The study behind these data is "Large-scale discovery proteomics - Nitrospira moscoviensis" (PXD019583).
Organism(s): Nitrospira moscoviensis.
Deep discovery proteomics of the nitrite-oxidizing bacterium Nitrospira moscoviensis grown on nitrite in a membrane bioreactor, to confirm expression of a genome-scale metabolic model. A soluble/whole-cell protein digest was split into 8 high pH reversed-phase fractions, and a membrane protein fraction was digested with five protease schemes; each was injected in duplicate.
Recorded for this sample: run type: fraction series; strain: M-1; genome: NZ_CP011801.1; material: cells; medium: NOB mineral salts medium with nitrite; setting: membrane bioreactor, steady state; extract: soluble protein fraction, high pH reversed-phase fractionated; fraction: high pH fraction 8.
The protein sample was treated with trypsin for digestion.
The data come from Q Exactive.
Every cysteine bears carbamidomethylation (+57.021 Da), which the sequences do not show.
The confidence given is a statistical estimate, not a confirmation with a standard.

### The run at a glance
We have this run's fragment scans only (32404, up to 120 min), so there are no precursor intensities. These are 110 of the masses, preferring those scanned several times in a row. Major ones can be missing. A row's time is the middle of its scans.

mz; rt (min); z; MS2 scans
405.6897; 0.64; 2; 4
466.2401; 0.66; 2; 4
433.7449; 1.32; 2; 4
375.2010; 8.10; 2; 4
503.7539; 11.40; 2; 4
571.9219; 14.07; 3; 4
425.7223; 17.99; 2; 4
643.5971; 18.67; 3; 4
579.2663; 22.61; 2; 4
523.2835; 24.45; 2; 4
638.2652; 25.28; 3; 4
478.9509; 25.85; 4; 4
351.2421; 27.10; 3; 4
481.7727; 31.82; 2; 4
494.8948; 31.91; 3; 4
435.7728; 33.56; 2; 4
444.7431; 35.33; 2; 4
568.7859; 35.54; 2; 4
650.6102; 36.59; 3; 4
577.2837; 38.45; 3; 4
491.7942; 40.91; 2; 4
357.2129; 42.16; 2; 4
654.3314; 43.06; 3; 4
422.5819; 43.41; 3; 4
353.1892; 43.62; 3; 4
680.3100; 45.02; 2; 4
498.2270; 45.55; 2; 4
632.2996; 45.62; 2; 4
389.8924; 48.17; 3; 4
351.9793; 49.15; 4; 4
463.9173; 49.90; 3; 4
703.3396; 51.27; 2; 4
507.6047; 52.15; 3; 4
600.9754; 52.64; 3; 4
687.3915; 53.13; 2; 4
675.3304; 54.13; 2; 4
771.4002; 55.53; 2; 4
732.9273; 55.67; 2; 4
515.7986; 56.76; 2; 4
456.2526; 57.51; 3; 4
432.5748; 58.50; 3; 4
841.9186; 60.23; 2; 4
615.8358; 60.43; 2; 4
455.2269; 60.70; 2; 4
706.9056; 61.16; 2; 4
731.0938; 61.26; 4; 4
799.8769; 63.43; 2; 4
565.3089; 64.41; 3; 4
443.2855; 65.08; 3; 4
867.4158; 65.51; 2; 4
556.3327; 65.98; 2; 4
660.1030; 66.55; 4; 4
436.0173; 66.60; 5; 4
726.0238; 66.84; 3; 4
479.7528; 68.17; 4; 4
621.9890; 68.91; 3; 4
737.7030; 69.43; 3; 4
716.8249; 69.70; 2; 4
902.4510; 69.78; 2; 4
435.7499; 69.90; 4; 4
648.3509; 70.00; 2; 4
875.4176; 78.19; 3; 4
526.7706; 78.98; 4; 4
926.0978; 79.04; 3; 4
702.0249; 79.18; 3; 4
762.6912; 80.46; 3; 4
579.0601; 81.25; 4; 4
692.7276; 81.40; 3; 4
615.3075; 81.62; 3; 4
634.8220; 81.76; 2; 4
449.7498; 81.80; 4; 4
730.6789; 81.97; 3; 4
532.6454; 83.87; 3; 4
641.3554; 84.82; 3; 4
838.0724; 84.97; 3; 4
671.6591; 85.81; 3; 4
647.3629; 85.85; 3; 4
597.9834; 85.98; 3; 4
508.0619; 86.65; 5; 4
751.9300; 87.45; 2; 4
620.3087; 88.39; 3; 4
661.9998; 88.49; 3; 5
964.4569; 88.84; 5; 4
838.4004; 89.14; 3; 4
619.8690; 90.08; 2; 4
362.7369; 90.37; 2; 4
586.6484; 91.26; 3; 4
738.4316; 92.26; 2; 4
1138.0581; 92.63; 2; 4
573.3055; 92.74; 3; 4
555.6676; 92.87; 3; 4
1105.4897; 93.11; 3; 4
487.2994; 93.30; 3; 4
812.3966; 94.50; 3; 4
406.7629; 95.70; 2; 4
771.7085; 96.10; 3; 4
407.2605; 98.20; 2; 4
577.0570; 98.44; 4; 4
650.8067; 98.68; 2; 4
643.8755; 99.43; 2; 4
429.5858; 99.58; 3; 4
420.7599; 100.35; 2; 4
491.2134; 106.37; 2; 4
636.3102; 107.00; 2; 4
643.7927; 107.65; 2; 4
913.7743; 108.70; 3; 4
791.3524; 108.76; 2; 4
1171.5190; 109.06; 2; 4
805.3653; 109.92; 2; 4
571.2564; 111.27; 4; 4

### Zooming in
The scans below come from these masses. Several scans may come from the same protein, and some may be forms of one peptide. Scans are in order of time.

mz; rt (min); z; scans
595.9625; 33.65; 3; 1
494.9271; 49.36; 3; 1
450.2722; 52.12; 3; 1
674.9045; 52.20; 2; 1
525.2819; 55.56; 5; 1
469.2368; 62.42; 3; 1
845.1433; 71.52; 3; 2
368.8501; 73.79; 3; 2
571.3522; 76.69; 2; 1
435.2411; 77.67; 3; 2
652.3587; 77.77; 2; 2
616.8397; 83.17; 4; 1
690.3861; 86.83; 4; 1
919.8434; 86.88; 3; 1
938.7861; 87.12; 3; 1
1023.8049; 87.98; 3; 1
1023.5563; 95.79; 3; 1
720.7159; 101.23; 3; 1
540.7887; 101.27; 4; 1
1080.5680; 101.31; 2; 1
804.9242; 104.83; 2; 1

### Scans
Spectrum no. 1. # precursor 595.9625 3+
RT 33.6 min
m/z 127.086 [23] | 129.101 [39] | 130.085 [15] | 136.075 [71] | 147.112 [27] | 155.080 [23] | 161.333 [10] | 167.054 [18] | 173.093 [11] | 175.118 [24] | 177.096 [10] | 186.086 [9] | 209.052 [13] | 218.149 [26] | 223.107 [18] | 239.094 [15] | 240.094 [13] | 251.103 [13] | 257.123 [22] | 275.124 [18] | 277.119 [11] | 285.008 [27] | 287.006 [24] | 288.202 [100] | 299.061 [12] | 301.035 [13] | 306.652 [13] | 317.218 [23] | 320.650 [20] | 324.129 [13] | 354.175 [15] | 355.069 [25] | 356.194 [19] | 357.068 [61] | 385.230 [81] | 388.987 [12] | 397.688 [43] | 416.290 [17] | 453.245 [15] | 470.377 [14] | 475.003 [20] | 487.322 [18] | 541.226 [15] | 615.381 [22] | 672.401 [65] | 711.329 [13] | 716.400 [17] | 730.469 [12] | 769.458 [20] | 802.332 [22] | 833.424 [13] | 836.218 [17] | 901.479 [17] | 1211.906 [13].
Peptide call: YSVDHAEASGPGGAAVVAK, 0.99
Fragment annotation:
y1-H2O	129.101
y1-NH3	130.085
Y immonium	136.075
y1	147.112
internal GGA	186.086
y2	218.149
a2	223.107
b2	251.103
internal GGAA	257.123
y3	317.218
internal DHA	324.129
internal PGGAA	354.175
y9++	385.230
y4	416.290
internal PGGAAV	453.245
y5	487.322
y7	615.381
y8	672.401
y9	769.458
b7	802.332

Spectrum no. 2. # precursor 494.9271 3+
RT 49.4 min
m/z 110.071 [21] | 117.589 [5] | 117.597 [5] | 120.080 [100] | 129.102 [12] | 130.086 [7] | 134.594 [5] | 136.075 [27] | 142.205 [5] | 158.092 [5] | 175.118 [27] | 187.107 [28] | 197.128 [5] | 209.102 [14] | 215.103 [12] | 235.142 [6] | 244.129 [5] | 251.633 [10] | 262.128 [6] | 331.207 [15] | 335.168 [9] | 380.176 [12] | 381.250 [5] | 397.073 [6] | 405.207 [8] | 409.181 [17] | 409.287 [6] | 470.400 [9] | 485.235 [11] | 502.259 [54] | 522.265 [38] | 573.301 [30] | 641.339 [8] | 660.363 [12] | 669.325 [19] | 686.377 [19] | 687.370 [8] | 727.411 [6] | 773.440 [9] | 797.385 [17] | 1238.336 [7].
Peptide call: HAAELFQLAPTER, 0.99
Fragment annotation:
H immonium	110.071
F immonium	120.080
y1-NH3	158.092
y1	175.118
b2	209.102
y4++	251.633
b3-H2O	262.128
b6++	335.168
y3	405.207
b4	409.181
y4-NH3	485.235
y4	502.259
b5	522.265
y5	573.301
a6	641.339
b6	669.325
y6	686.377
b7	797.385

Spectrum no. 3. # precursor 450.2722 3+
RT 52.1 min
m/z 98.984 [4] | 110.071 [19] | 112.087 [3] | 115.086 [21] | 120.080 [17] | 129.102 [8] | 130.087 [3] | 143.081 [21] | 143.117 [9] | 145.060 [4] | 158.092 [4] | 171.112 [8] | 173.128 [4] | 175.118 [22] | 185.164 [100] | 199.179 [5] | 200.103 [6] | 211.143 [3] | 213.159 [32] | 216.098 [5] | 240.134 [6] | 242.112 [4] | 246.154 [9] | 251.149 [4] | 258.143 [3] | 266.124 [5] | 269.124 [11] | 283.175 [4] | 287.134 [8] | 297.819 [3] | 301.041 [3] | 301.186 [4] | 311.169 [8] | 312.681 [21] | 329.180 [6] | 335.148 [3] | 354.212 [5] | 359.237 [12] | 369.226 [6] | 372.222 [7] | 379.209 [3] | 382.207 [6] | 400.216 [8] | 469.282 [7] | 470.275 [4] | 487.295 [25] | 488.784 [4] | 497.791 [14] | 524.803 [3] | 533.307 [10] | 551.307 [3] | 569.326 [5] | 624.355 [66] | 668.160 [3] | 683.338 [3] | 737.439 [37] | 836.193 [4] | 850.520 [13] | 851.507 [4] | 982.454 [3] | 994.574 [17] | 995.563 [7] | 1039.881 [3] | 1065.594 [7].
Peptide call: IVAAGSLIHQLAR, 0.99
Fragment annotation:
H immonium	110.071
R-NH3 immonium	112.087
internal AA-CO	115.086
internal AA	143.081
internal VA-CO	143.117
internal GS	145.060
y1-NH3	158.092
internal VA	171.112
y1	175.118
a2	185.164
internal AAG	200.103
b2	213.159
internal AGS	216.098
internal GSL-H2O	240.134
y2	246.154
internal IH	251.149
internal GSL	258.143
internal HQ	266.124
internal AAGS	287.134
y5++	312.681
internal AGSL	329.180
y3	359.237
y6++	369.226
internal IHQ	379.209
y8++	469.282
y4-NH3	470.275
y4	487.295
y9-H2O++	488.784
y9++	497.791
y10++	533.307
y5	624.355
y6	737.439
y7	850.520
y9	994.574

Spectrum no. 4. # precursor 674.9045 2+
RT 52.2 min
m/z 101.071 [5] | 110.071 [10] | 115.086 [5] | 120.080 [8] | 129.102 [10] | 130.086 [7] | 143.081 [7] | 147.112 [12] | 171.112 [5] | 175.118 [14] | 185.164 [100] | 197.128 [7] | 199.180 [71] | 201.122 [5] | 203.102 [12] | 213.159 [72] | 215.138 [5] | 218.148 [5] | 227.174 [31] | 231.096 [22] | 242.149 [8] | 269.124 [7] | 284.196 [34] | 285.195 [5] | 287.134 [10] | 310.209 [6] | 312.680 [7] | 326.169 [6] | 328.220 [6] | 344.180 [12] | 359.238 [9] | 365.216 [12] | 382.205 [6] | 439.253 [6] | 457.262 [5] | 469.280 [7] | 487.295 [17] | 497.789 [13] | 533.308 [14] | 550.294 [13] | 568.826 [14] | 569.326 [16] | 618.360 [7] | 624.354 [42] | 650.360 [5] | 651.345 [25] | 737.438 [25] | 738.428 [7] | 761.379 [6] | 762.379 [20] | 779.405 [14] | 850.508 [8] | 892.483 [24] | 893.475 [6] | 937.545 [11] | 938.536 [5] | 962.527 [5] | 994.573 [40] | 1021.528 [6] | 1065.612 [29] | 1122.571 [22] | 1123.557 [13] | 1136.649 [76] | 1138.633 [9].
Same neutral mass as scan 3, in a different charge state and at about the same time. Shared peaks include scan 3's y3, y4, y5, y6, y8++, y9, y9++ and y10++.
Peptide call: IVAAGSLIHQLAR, 0.99
Fragment annotation:
Q immonium	101.071
H immonium	110.071
internal AA-CO	115.086
internal AA	143.081
internal VA	171.112
y1	175.118
a2	185.164
internal SL	201.122
b2	213.159
internal QL	242.149
b3	284.196
internal AAGS	287.134
y3	359.238
y8++	469.280
y4	487.295
y9++	497.789
y10++	533.308
y11++	568.826
y11++ isotope	569.326
y12++	618.360
y5	624.354
y6	737.438
y8	937.545
y9	994.573
y10	1065.612
y11	1136.649
Probably mixed in: ILTEIQTGQFAK, 2+, precursor 674.88. Ions: y1 147.112, y2 218.148, b2 227.174, b3 328.220, y3 365.216, b4 457.262, y5 550.294, y6 651.345, y7 779.405, y8 892.483, y9 1021.528, y10 1122.571

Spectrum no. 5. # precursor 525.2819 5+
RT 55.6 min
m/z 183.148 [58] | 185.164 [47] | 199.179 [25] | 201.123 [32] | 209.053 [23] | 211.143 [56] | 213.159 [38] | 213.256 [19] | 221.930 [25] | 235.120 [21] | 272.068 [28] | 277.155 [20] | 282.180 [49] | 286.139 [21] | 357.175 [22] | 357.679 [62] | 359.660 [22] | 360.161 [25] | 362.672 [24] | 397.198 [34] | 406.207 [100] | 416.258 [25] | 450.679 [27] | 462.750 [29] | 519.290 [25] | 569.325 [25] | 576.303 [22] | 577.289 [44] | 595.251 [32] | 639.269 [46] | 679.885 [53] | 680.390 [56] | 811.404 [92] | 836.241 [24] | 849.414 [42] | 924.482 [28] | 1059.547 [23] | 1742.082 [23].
Peptide call: VEHDGTPLPLAAGDIVILPHGHAHR, 0.90
Fragment annotation:
a2	201.123
internal PLA	282.180
internal GDI	286.139
internal AGDI	357.175
y6++	357.679
b7-H2O++	359.660
y7++	406.207
y8++	462.750
y9++	519.290
y5	577.289
b6	639.269
y7	811.404
b8	849.414
y8	924.482
b10	1059.547

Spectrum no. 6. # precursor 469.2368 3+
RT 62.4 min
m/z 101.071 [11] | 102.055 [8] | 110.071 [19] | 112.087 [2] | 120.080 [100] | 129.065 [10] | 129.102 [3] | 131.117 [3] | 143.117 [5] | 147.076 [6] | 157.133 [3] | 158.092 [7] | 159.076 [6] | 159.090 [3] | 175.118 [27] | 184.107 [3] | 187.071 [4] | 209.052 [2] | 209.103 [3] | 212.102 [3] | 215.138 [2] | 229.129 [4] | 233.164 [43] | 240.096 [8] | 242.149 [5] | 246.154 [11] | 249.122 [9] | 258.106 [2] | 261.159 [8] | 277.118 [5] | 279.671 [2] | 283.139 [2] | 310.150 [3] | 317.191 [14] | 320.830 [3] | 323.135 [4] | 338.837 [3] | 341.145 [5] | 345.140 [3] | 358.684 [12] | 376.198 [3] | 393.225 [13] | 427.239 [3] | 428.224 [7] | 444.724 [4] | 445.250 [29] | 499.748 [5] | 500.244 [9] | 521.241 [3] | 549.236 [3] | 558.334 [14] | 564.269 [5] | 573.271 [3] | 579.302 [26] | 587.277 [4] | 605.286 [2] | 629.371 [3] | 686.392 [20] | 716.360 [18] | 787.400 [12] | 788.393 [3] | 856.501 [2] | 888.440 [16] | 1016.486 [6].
Peptide call: LFEQTAHWFAR, 0.99
Fragment annotation:
Q immonium	101.071
E immonium	102.055
H immonium	110.071
R-NH3 immonium	112.087
F immonium	120.080
y1-NH3	158.092
W immonium	159.090
y1	175.118
internal AH	209.103
y2-NH3	229.129
a2	233.164
internal EQ-H2O	240.096
y2	246.154
internal FE-CO	249.122
internal EQ	258.106
b2	261.159
internal FE	277.118
internal TAH	310.150
y5++	358.684
y3-NH3	376.198
y3	393.225
y7++	444.724
y8-H2O++	499.748
b4-H2O	500.244
y9-H2O++	564.269
y9++	573.271
y4	579.302
y5	716.360
y6	787.400
y7	888.440
Probably mixed in: FLTGEGIGALQAAR, 3+, precursor 468.59. Ions: y3 317.191, y4 445.250, y5 558.334, y6 629.371, y7 686.392, y9 856.501

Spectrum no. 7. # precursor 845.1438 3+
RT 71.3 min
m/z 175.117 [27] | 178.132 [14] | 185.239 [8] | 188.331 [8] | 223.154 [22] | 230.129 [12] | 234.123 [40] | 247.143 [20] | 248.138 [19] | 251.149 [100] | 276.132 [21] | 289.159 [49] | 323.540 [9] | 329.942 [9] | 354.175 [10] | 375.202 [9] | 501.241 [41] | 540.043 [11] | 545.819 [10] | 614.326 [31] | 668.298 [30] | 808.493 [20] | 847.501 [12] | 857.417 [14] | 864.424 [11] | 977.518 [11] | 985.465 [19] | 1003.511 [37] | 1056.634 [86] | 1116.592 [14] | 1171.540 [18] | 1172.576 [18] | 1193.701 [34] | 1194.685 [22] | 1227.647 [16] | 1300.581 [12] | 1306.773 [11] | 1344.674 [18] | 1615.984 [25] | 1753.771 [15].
Peptide call: LHPAGQAQDPVLLHPIALSVITSR, 0.90
Fragment annotation:
y1	175.117
a2	223.154
y4-NH3++	230.129
b2	251.149
internal PAGQ	354.175
b12++	614.326
y15++	808.493
y10	1056.634
y11	1193.701
b12	1227.647
y12	1306.773
y15	1615.984

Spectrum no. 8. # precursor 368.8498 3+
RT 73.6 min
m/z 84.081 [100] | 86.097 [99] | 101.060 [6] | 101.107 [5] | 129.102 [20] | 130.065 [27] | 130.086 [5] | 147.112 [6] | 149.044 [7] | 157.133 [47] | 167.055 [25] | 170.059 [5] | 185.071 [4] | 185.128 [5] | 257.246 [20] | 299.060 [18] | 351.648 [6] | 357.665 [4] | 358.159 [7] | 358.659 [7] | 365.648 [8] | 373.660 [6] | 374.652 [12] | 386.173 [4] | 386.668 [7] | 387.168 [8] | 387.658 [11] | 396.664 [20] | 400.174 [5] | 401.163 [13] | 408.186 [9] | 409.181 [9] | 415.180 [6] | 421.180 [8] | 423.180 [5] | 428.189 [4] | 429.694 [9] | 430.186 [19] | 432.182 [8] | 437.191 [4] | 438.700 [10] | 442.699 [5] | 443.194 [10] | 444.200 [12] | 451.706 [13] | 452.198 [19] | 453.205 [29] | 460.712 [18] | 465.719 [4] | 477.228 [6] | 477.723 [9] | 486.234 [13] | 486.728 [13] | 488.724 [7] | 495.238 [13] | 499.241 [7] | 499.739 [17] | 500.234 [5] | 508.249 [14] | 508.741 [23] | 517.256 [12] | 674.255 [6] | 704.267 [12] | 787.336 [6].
Peptide call: ALDDAM(ox)PTVR, 0.65
Fragment annotation:
L/I immonium	86.097
a2	157.133
b2	185.128
b4	415.180
y8-H2O++	451.706
y8-NH3++	452.198
y8++	460.712
y9-H2O++	508.249
y9-NH3++	508.741
y9++	517.256

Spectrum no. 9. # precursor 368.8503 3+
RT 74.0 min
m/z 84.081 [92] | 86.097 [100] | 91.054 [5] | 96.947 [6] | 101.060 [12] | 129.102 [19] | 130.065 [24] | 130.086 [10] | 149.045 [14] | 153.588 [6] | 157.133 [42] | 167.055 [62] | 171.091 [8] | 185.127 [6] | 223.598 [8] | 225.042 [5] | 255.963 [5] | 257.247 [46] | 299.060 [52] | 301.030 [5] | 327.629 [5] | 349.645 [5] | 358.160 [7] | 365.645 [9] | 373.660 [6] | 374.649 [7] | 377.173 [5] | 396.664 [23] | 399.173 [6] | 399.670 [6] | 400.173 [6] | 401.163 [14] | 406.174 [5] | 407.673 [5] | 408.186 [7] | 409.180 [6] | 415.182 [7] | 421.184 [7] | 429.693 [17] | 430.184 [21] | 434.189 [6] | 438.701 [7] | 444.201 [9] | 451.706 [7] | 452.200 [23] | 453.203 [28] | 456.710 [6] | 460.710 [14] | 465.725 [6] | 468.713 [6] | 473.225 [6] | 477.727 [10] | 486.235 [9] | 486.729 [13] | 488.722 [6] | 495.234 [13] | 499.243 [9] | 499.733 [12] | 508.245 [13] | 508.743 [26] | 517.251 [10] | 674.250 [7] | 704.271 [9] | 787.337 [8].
Peptide call: ALDDAM(ox)PTVR, 0.60
Fragment annotation:
L/I immonium	86.097
a2	157.133
b2	185.127
b4	415.182
y8-H2O++	451.706
y8-NH3++	452.200
y8++	460.710
y9-H2O++	508.245
y9-NH3++	508.743
y9++	517.251

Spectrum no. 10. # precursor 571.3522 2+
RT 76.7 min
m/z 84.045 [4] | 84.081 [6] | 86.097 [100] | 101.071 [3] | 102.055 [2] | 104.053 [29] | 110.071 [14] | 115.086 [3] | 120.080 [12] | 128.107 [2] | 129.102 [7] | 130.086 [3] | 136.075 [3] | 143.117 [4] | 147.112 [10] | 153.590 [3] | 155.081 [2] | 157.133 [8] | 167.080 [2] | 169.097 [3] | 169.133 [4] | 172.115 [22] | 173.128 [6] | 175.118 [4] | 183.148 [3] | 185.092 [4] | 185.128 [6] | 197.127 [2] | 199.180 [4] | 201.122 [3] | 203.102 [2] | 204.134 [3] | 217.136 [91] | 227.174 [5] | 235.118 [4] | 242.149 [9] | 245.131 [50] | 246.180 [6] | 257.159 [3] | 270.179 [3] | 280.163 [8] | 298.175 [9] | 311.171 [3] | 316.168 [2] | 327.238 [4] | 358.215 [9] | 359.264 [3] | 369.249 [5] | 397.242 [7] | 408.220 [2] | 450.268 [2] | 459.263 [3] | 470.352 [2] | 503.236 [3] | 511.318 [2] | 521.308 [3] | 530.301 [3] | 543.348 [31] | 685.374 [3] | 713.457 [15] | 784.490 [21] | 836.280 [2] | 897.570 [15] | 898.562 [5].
Peptide call: MLLAGLPSIVK, 0.99
Fragment annotation:
K-NH3 immonium	84.081
L/I immonium	86.097
M immonium	104.053
y1-H2O	129.102
y1-NH3	130.086
y1	147.112
internal LA-CO	157.133
internal PS-H2O	167.080
internal SI-CO	173.128
internal PS	185.092
internal LA	185.128
internal LL-CO	199.180
internal SI	201.122
a2	217.136
internal LL	227.174
internal LAG	242.149
b2	245.131
y2	246.180
internal LPS-H2O	280.163
internal LPS	298.175
b3	358.215
y3	359.264
internal PSIV	397.242
y5	543.348
y7	713.457
y8	784.490
y9	897.570

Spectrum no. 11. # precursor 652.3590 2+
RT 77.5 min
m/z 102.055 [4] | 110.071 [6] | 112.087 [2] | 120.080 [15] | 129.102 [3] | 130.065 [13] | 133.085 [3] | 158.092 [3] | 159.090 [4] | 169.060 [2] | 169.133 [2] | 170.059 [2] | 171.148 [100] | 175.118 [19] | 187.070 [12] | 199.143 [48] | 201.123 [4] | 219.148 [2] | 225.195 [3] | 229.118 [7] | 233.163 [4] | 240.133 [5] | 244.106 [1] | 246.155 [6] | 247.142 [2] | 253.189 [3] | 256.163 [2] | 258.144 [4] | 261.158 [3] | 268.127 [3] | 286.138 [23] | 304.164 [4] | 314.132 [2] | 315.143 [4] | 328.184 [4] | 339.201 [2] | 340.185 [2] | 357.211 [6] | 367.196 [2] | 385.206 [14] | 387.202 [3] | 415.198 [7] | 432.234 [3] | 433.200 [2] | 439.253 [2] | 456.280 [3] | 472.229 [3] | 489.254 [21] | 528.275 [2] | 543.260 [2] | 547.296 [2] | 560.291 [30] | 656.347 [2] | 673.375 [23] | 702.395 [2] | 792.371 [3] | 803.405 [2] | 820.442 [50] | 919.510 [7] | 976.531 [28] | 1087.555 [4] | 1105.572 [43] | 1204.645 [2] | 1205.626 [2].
Peptide call: VVEGVFLAGWAR, 0.99
Fragment annotation:
E immonium	102.055
R-NH3 immonium	112.087
F immonium	120.080
y1-NH3	158.092
W immonium	159.090
internal EG-H2O	169.060
a2	171.148
y1	175.118
internal EG	187.070
b2	199.143
internal VE-CO	201.123
internal VF-CO	219.148
internal VE	229.118
internal FL-CO	233.163
internal GW	244.106
y2	246.155
internal VF	247.142
internal FL	261.158
internal VEG-H2O	268.127
internal VEG	286.138
internal GVF	304.164
internal AGW	315.143
b3	328.184
a4	357.211
b4-H2O	367.196
b4	385.206
y3	432.234
y4-NH3	472.229
y4	489.254
y5-NH3	543.260
y5	560.291
y6-NH3	656.347
y6	673.375
y7	820.442
y8	919.510
y9	976.531
y10-H2O	1087.555
y10	1105.572
y11	1204.645

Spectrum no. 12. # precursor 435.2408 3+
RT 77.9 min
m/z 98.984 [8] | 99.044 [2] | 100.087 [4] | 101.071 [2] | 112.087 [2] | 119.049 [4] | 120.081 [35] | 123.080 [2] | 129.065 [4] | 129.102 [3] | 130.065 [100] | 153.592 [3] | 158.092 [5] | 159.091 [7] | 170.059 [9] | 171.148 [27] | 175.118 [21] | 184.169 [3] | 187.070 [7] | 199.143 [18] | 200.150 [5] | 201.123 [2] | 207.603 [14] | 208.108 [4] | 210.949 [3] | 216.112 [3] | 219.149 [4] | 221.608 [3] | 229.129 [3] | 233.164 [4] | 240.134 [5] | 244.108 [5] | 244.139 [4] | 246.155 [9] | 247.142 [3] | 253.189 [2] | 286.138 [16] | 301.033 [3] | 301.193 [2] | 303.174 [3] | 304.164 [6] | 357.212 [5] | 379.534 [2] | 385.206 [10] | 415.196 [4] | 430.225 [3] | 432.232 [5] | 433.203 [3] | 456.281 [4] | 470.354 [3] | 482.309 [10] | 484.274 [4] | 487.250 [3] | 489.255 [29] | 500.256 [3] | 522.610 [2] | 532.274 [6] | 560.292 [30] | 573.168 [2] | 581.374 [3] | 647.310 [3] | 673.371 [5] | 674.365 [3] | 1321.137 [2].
The same neutral mass as scan 11, at another charge and at about the same time. The peaks in common include scan 11's b2, b4, y1, y2, y3, y4, y5 and y6.
Peptide call: VVEGVFLAGWAR, 0.99
Fragment annotation:
internal AG-CO	101.071
R-NH3 immonium	112.087
F immonium	120.081
internal AG	129.065
y1-NH3	158.092
W immonium	159.091
a2	171.148
y1	175.118
internal EG	187.070
b2	199.143
y3-NH3++	208.108
internal GW-CO	216.112
internal VF-CO	219.149
y2-NH3	229.129
internal GW	244.108
y2	246.155
internal VF	247.142
internal VEG	286.138
internal GVF	304.164
a4	357.212
b4	385.206
y3	432.232
internal EGVF	433.203
a5	456.281
b5	484.274
y4	489.255
y5	560.292
y6	673.371

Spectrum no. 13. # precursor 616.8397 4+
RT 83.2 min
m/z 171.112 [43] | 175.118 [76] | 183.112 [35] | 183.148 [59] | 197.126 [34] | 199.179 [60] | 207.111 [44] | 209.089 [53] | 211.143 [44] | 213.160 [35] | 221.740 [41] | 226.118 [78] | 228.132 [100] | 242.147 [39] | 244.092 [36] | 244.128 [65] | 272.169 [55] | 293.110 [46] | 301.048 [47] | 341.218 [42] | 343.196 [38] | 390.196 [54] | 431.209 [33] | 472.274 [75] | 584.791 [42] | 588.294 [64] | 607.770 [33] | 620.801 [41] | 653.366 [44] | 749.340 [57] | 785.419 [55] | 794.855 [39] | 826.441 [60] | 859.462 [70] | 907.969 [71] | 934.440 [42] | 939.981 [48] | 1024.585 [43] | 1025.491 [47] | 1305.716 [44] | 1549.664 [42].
Peptide call: INYELLGNQLPHIHWHLIPR selected as M+1, 0.85
Fragment annotation:
y1	175.118
b2	228.132
y2	272.169
y10++	653.366
b7-H2O	785.419
y14++	859.462
y10	1305.716

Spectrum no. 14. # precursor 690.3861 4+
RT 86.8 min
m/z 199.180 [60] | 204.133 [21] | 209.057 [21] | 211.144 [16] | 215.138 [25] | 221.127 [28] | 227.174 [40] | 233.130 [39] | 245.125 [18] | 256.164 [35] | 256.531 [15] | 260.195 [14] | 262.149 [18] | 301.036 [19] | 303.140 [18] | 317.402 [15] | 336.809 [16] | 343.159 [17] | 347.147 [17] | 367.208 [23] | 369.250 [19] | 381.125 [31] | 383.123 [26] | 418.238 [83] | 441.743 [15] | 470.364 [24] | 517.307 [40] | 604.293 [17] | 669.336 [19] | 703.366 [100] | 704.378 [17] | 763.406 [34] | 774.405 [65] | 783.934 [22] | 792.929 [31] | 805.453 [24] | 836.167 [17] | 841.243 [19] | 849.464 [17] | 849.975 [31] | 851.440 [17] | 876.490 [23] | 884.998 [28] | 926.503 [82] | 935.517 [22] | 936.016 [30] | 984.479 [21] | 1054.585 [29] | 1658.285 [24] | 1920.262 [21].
Peptide call: ALALLHQEPARPWTIATLAGEVGVSR selected as M+2, 0.90
Fragment annotation:
internal LL-CO	199.180
internal TI	215.138
internal LL	227.174
y2-NH3	245.125
b3	256.164
y2	262.149
internal GEVG	343.159
b4	369.250
y4	418.238
y5	517.307
y7	703.366
y8	774.405
b14-H2O++	783.934
b14++	792.929
b15++	849.464
b8	876.490
b16++	884.998
b17-H2O++	926.503
b17++	935.517
b17++ isotope	936.016

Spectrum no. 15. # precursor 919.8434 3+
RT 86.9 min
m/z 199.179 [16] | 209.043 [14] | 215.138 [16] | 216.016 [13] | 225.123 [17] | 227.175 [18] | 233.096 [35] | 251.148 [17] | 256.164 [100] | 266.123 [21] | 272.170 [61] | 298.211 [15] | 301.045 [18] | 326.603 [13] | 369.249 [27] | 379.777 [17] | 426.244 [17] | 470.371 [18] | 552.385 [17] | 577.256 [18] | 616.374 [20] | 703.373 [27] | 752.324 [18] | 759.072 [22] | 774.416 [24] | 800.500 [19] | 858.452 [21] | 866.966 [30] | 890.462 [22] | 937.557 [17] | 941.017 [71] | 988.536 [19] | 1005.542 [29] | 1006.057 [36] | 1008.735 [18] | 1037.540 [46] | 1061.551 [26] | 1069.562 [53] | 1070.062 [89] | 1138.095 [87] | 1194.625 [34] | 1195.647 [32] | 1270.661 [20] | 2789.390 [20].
Peptide call: ALALLHQEPARPWTIATLAGEVGVSR selected as M+1, 0.90
Fragment annotation:
b3	256.164
internal LAL	298.211
b4	369.249
y7	703.373
y8	774.416
y18++	941.017
y10	988.536
y19++	1005.542
y20++	1069.562
y20++ isotope	1070.062
y21++	1138.095
y22++	1194.625

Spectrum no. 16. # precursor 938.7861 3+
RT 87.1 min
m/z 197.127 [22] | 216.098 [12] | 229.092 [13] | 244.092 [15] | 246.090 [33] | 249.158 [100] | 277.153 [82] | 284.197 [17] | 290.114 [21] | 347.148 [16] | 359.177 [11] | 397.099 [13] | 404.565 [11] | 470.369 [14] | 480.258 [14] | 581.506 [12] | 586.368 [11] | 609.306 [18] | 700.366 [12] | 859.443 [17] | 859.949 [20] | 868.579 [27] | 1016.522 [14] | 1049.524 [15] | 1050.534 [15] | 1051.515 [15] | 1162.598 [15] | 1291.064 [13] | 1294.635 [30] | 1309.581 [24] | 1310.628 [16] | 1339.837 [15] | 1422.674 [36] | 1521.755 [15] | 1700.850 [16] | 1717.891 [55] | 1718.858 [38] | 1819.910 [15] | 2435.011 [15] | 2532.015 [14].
Peptide call: IYMTGMANNTPVVLNEEEAKEFWK, 0.90
Fragment annotation:
internal PV	197.127
internal NT	216.098
internal NN	229.092
internal NE	244.092
a2	249.158
b2	277.153
internal MTG	290.114
y3	480.258
y4	609.306
y14++	859.443
y14++ isotope	859.949
y18-H2O++	1050.534
y10	1309.581
y11	1422.674
y12	1521.755
y14-NH3	1700.850
y14	1717.891

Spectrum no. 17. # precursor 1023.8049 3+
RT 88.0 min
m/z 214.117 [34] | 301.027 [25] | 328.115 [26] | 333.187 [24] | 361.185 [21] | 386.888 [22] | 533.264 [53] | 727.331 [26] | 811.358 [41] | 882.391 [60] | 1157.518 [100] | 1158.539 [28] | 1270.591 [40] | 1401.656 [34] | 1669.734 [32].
Peptide call: GGVFVTNPNKTGNDPDDALFQAYDEATGR, 0.90
Fragment annotation:
b3	214.117
internal DPD	328.115
y3	333.187
b4	361.185
y5	533.264
y7	811.358
y8	882.391
y10	1157.518
y11	1270.591
b14	1401.656

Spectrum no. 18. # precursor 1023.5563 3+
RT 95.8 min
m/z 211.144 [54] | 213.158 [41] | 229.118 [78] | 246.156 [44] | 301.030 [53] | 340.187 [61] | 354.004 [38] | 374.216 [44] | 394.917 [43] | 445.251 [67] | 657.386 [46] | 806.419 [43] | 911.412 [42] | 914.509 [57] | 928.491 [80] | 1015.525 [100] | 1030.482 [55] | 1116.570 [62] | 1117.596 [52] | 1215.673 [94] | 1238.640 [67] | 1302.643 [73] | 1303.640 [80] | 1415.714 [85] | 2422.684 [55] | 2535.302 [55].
Peptide call: VIGQELPGAPHEVLLVLDATSGQNALAQAR selected as M+1, 0.90
Fragment annotation:
b2	213.158
y2	246.156
internal ELP	340.187
y3	374.216
y4	445.251
y9	928.491
y10	1015.525
y11	1116.570
y13	1302.643
y13 isotope	1303.640
y14	1415.714

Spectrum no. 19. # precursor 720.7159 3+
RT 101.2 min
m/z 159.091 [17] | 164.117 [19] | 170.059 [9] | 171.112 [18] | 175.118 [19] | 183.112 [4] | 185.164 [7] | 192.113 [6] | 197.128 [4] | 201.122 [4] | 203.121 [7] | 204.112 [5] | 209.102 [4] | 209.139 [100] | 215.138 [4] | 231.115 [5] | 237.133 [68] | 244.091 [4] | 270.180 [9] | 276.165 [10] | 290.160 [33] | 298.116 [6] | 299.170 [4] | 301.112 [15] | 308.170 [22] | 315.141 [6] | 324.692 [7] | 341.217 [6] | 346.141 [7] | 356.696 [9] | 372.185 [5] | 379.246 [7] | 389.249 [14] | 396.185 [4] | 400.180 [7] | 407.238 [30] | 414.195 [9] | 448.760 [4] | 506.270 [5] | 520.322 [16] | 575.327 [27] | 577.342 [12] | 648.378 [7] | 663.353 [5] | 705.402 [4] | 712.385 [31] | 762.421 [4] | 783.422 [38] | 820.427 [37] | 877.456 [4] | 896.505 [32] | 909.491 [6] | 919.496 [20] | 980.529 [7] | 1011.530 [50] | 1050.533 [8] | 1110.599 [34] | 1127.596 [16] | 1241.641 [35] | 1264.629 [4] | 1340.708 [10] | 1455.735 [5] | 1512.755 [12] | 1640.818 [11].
Peptide call: HVAVIGAGDVMVDIAHWLTR, 0.99
Fragment annotation:
W immonium	159.091
internal VA	171.112
y1	175.118
internal LT-H2O	197.128
internal VM-CO	203.121
internal AH	209.102
a2	209.139
internal LT	215.138
internal VM	231.115
b2	237.133
internal AGD	244.091
internal VAV	270.180
y2	276.165
b3-H2O	290.160
internal IGAG	299.170
internal GAGD	301.112
b3	308.170
b7++	324.692
internal AVIG	341.217
internal DVM	346.141
y5++	356.696
a4	379.246
y3	389.249
b4	407.238
y7++	448.760
y8++	506.270
b5	520.322
y4	575.327
b6	577.342
b7	648.378
b8	705.402
y5	712.385
y6	783.422
b9	820.427
y16++	877.456
y7	896.505
b10	919.496
y8	1011.530
b11	1050.533
y9	1110.599
y10	1241.641
b13	1264.629
y11	1340.708
y12	1455.735
y13	1512.755
y15	1640.818

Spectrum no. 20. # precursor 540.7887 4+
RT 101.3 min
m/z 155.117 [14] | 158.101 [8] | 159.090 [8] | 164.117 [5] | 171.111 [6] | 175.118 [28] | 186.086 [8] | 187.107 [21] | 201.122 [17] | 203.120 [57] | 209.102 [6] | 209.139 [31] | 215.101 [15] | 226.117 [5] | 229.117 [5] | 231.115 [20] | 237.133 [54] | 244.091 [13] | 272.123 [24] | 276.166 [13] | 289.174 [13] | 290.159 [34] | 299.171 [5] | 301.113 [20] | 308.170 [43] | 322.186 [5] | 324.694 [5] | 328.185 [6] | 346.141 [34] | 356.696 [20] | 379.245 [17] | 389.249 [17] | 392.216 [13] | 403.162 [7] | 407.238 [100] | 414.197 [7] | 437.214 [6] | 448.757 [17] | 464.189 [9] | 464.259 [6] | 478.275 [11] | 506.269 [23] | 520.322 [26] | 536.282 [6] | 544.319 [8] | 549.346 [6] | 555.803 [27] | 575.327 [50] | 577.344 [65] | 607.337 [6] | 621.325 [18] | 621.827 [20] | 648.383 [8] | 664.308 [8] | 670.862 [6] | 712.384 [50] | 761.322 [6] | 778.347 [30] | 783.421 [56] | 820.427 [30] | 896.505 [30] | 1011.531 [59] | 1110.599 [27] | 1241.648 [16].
The same neutral mass as scan 19, in a different charge state and at about the same time. Shared peaks include that scan's y5++, y6, y7, y7++, y8, y8++, y9 and y10.
Peptide call: HVAVIGAGDVMVDIAHWLTR, 0.99
Fragment annotation:
W immonium	159.090
internal VA	171.111
y1	175.118
internal GAG	186.086
internal DV-CO	187.107
internal DI-CO	201.122
internal VM-CO	203.120
internal AH	209.102
a2	209.139
internal DV	215.101
internal DI	229.117
internal VM	231.115
b2	237.133
internal AGD	244.091
internal GDV	272.123
y2	276.166
b6++	289.174
b3-H2O	290.159
internal IGAG	299.171
internal GAGD	301.113
b3	308.170
internal IAH	322.186
b7++	324.694
internal VDI	328.185
internal DVM	346.141
y5++	356.696
a4	379.245
y3	389.249
y6++	392.216
internal GDVM	403.162
b4	407.238
internal DIAH	437.214
y7++	448.757
y8++	506.269
b5	520.322
precursor-H2O++++	536.282
a6	549.346
y9++	555.803
y4	575.327
b6	577.344
y10++	621.325
y10++ isotope	621.827
b7	648.383
y11++	670.862
y5	712.384
y6	783.421
b9	820.427
y7	896.505
y8	1011.531
y9	1110.599
y10	1241.648

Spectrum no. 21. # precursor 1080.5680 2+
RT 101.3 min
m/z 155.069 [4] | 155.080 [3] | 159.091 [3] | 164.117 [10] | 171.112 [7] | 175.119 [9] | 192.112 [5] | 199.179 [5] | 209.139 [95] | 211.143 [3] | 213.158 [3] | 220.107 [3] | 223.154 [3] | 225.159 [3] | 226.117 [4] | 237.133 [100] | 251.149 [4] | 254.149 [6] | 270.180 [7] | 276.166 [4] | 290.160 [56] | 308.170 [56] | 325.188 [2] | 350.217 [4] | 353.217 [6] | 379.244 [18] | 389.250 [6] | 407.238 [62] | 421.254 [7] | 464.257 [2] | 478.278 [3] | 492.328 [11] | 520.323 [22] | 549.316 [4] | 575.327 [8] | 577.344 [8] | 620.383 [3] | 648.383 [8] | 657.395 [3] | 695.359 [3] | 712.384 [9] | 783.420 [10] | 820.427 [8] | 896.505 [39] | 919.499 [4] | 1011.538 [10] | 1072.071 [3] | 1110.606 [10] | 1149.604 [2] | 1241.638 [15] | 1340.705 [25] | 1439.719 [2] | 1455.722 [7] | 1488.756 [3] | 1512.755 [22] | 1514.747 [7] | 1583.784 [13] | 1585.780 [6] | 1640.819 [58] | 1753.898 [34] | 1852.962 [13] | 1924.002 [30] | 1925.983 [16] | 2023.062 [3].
The same neutral mass as scan 20, at another charge and at about the same time. Recurring here: scan 20's y3, y4, y5, y6, y7, y8, y9 and y10.
Peptide call: HVAVIGAGDVMVDIAHWLTR, 0.99
Fragment annotation:
W immonium	159.091
internal VA	171.112
y1	175.119
a2	209.139
internal VI	213.158
b2	237.133
internal VAV	270.180
y2	276.166
b3-H2O	290.160
b3	308.170
a4	379.244
y3	389.250
b4	407.238
a5	492.328
b5	520.323
y4	575.327
b6	577.344
a7	620.383
b7	648.383
y5-NH3	695.359
y5	712.384
y6	783.420
b9	820.427
y7	896.505
b10	919.499
y8	1011.538
y9	1110.606
b12	1149.604
y10	1241.638
y11	1340.705
y12	1455.722
y13	1512.755
y14	1583.784
y15	1640.819
y16	1753.898
y17	1852.962
y18	1924.002
y19	2023.062

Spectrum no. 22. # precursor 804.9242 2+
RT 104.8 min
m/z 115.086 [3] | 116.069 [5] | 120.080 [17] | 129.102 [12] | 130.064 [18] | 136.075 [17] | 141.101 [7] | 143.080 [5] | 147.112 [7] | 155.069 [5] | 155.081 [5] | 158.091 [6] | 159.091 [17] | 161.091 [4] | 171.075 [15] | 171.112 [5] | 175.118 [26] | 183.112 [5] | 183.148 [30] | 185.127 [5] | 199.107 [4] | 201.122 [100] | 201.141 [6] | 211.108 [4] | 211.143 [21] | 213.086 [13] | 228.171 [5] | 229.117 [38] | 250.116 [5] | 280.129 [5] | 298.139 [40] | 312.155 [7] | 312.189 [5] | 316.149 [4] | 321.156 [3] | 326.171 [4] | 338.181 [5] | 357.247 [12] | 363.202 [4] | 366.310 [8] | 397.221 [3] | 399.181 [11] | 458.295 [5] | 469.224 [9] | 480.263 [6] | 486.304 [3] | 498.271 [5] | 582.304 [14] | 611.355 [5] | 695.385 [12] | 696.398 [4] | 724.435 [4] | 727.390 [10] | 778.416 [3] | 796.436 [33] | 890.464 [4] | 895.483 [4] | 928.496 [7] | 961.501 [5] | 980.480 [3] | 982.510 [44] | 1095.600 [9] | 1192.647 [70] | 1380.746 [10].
Peptide call: DLSTPLWTILMYR, 0.99
Fragment annotation:
Y immonium	136.075
y1-NH3	158.091
W immonium	159.091
internal TP-CO	171.112
y1	175.118
internal PL-CO	183.148
internal TP	199.107
a2	201.122
b2-H2O	211.108
internal PL	211.143
b2	229.117
b3-H2O	298.139
internal TPL	312.189
b3	316.149
y2-NH3	321.156
y2	338.181
internal PLW	397.221
b4-H2O	399.181
y3	469.224
internal TPLW	498.271
y4	582.304
internal PLWTI	611.355
y5	695.385
internal PLWTIL	724.435
y6-H2O	778.416
y6	796.436
y7	982.510
y8	1095.600
y9	1192.647
y11	1380.746

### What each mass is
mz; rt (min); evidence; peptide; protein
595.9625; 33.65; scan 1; YSVDHAEASGPGGAAVVAK; Transcriptional regulator, AraC family (A0A0K2GB84)
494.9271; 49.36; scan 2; HAAELFQLAPTER; HIT domain-containing protein (A0A0K2G8G5)
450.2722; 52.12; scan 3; IVAAGSLIHQLAR; HEAT repeat domain-containing protein (A0A0K2GAI1)
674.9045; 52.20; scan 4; IVAAGSLIHQLAR; HEAT repeat domain-containing protein (A0A0K2GAI1)
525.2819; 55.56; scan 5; VEHDGTPLPLAAGDIVILPHGHAHR; Transcriptional regulator, AraC family (A0A0K2GB84)
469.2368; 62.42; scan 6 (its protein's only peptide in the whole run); LFEQTAHWFAR; YkgJ family cysteine cluster protein (A0A0K2GIM8) (rests on one peptide)
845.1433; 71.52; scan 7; LHPAGQAQDPVLLHPIALSVITSR; HEAT repeat domain-containing protein (A0A0K2GAI1)
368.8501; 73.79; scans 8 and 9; ALDDAM(ox)PTVR (uncertain); HEAT repeat domain-containing protein (A0A0K2GAI1), if the peptide is right
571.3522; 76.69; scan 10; MLLAGLPSIVK; Transcriptional regulator, AraC family (A0A0K2GB84)
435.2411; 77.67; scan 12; VVEGVFLAGWAR; Putative Ferredoxin-NADP(+) reductase (A0A0K2GCC5)
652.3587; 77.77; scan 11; VVEGVFLAGWAR; Putative Ferredoxin-NADP(+) reductase (A0A0K2GCC5)
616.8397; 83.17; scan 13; INYELLGNQLPHIHWHLIPR selected as M+1; HIT domain-containing protein (A0A0K2G8G5)
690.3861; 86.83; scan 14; ALALLHQEPARPWTIATLAGEVGVSR selected as M+2; Transcriptional regulator, AraC family (A0A0K2GB84)
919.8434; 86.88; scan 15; ALALLHQEPARPWTIATLAGEVGVSR selected as M+1; Transcriptional regulator, AraC family (A0A0K2GB84)
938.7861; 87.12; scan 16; IYMTGMANNTPVVLNEEEAKEFWK; Uncharacterized protein (A0A0K2G727)
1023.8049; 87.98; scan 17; GGVFVTNPNKTGNDPDDALFQAYDEATGR; Putative Ferredoxin-NADP(+) reductase (A0A0K2GCC5)
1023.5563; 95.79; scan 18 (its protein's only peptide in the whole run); VIGQELPGAPHEVLLVLDATSGQNALAQAR selected as M+1; ftsY (rests on one peptide)
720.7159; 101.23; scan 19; HVAVIGAGDVMVDIAHWLTR; Putative Ferredoxin-NADP(+) reductase (A0A0K2GCC5)
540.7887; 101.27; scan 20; HVAVIGAGDVMVDIAHWLTR; Putative Ferredoxin-NADP(+) reductase (A0A0K2GCC5)
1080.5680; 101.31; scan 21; HVAVIGAGDVMVDIAHWLTR; Putative Ferredoxin-NADP(+) reductase (A0A0K2GCC5)
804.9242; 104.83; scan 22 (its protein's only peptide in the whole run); DLSTPLWTILMYR; asparagine synthase (glutamine-hydrolyzing) (A0A0K2GFQ5) (rests on one peptide)

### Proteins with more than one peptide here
- Scans 1, 5, 10, 14 and 15: 4 peptides of Transcriptional regulator, AraC family (NITMOv2_1714, A0A0K2GB84). These scans cover residues 63-87, 139-149, 167-185 and 221-246 of its 339 residues.
- Scans 2 and 13: 2 peptides of HIT domain-containing protein (NITMOv2_0795, A0A0K2G8G5). These scans cover residues 54-66 and 89-108 of its 149 residues.
- Scans 3, 4 and 7: 2 peptides of HEAT repeat domain-containing protein (NITMOv2_1181, A0A0K2GAI1). These scans cover residues 89-112 and 431-443 of its 453 residues. Scans 8 and 9 may belong here too.
- Scans 11, 12, 17, 19, 20 and 21: 3 peptides of Putative Ferredoxin-NADP(+) reductase (NITMOv2_2087, A0A0K2GCC5). These scans cover residues 148-167 and 315-355 of its 450 residues.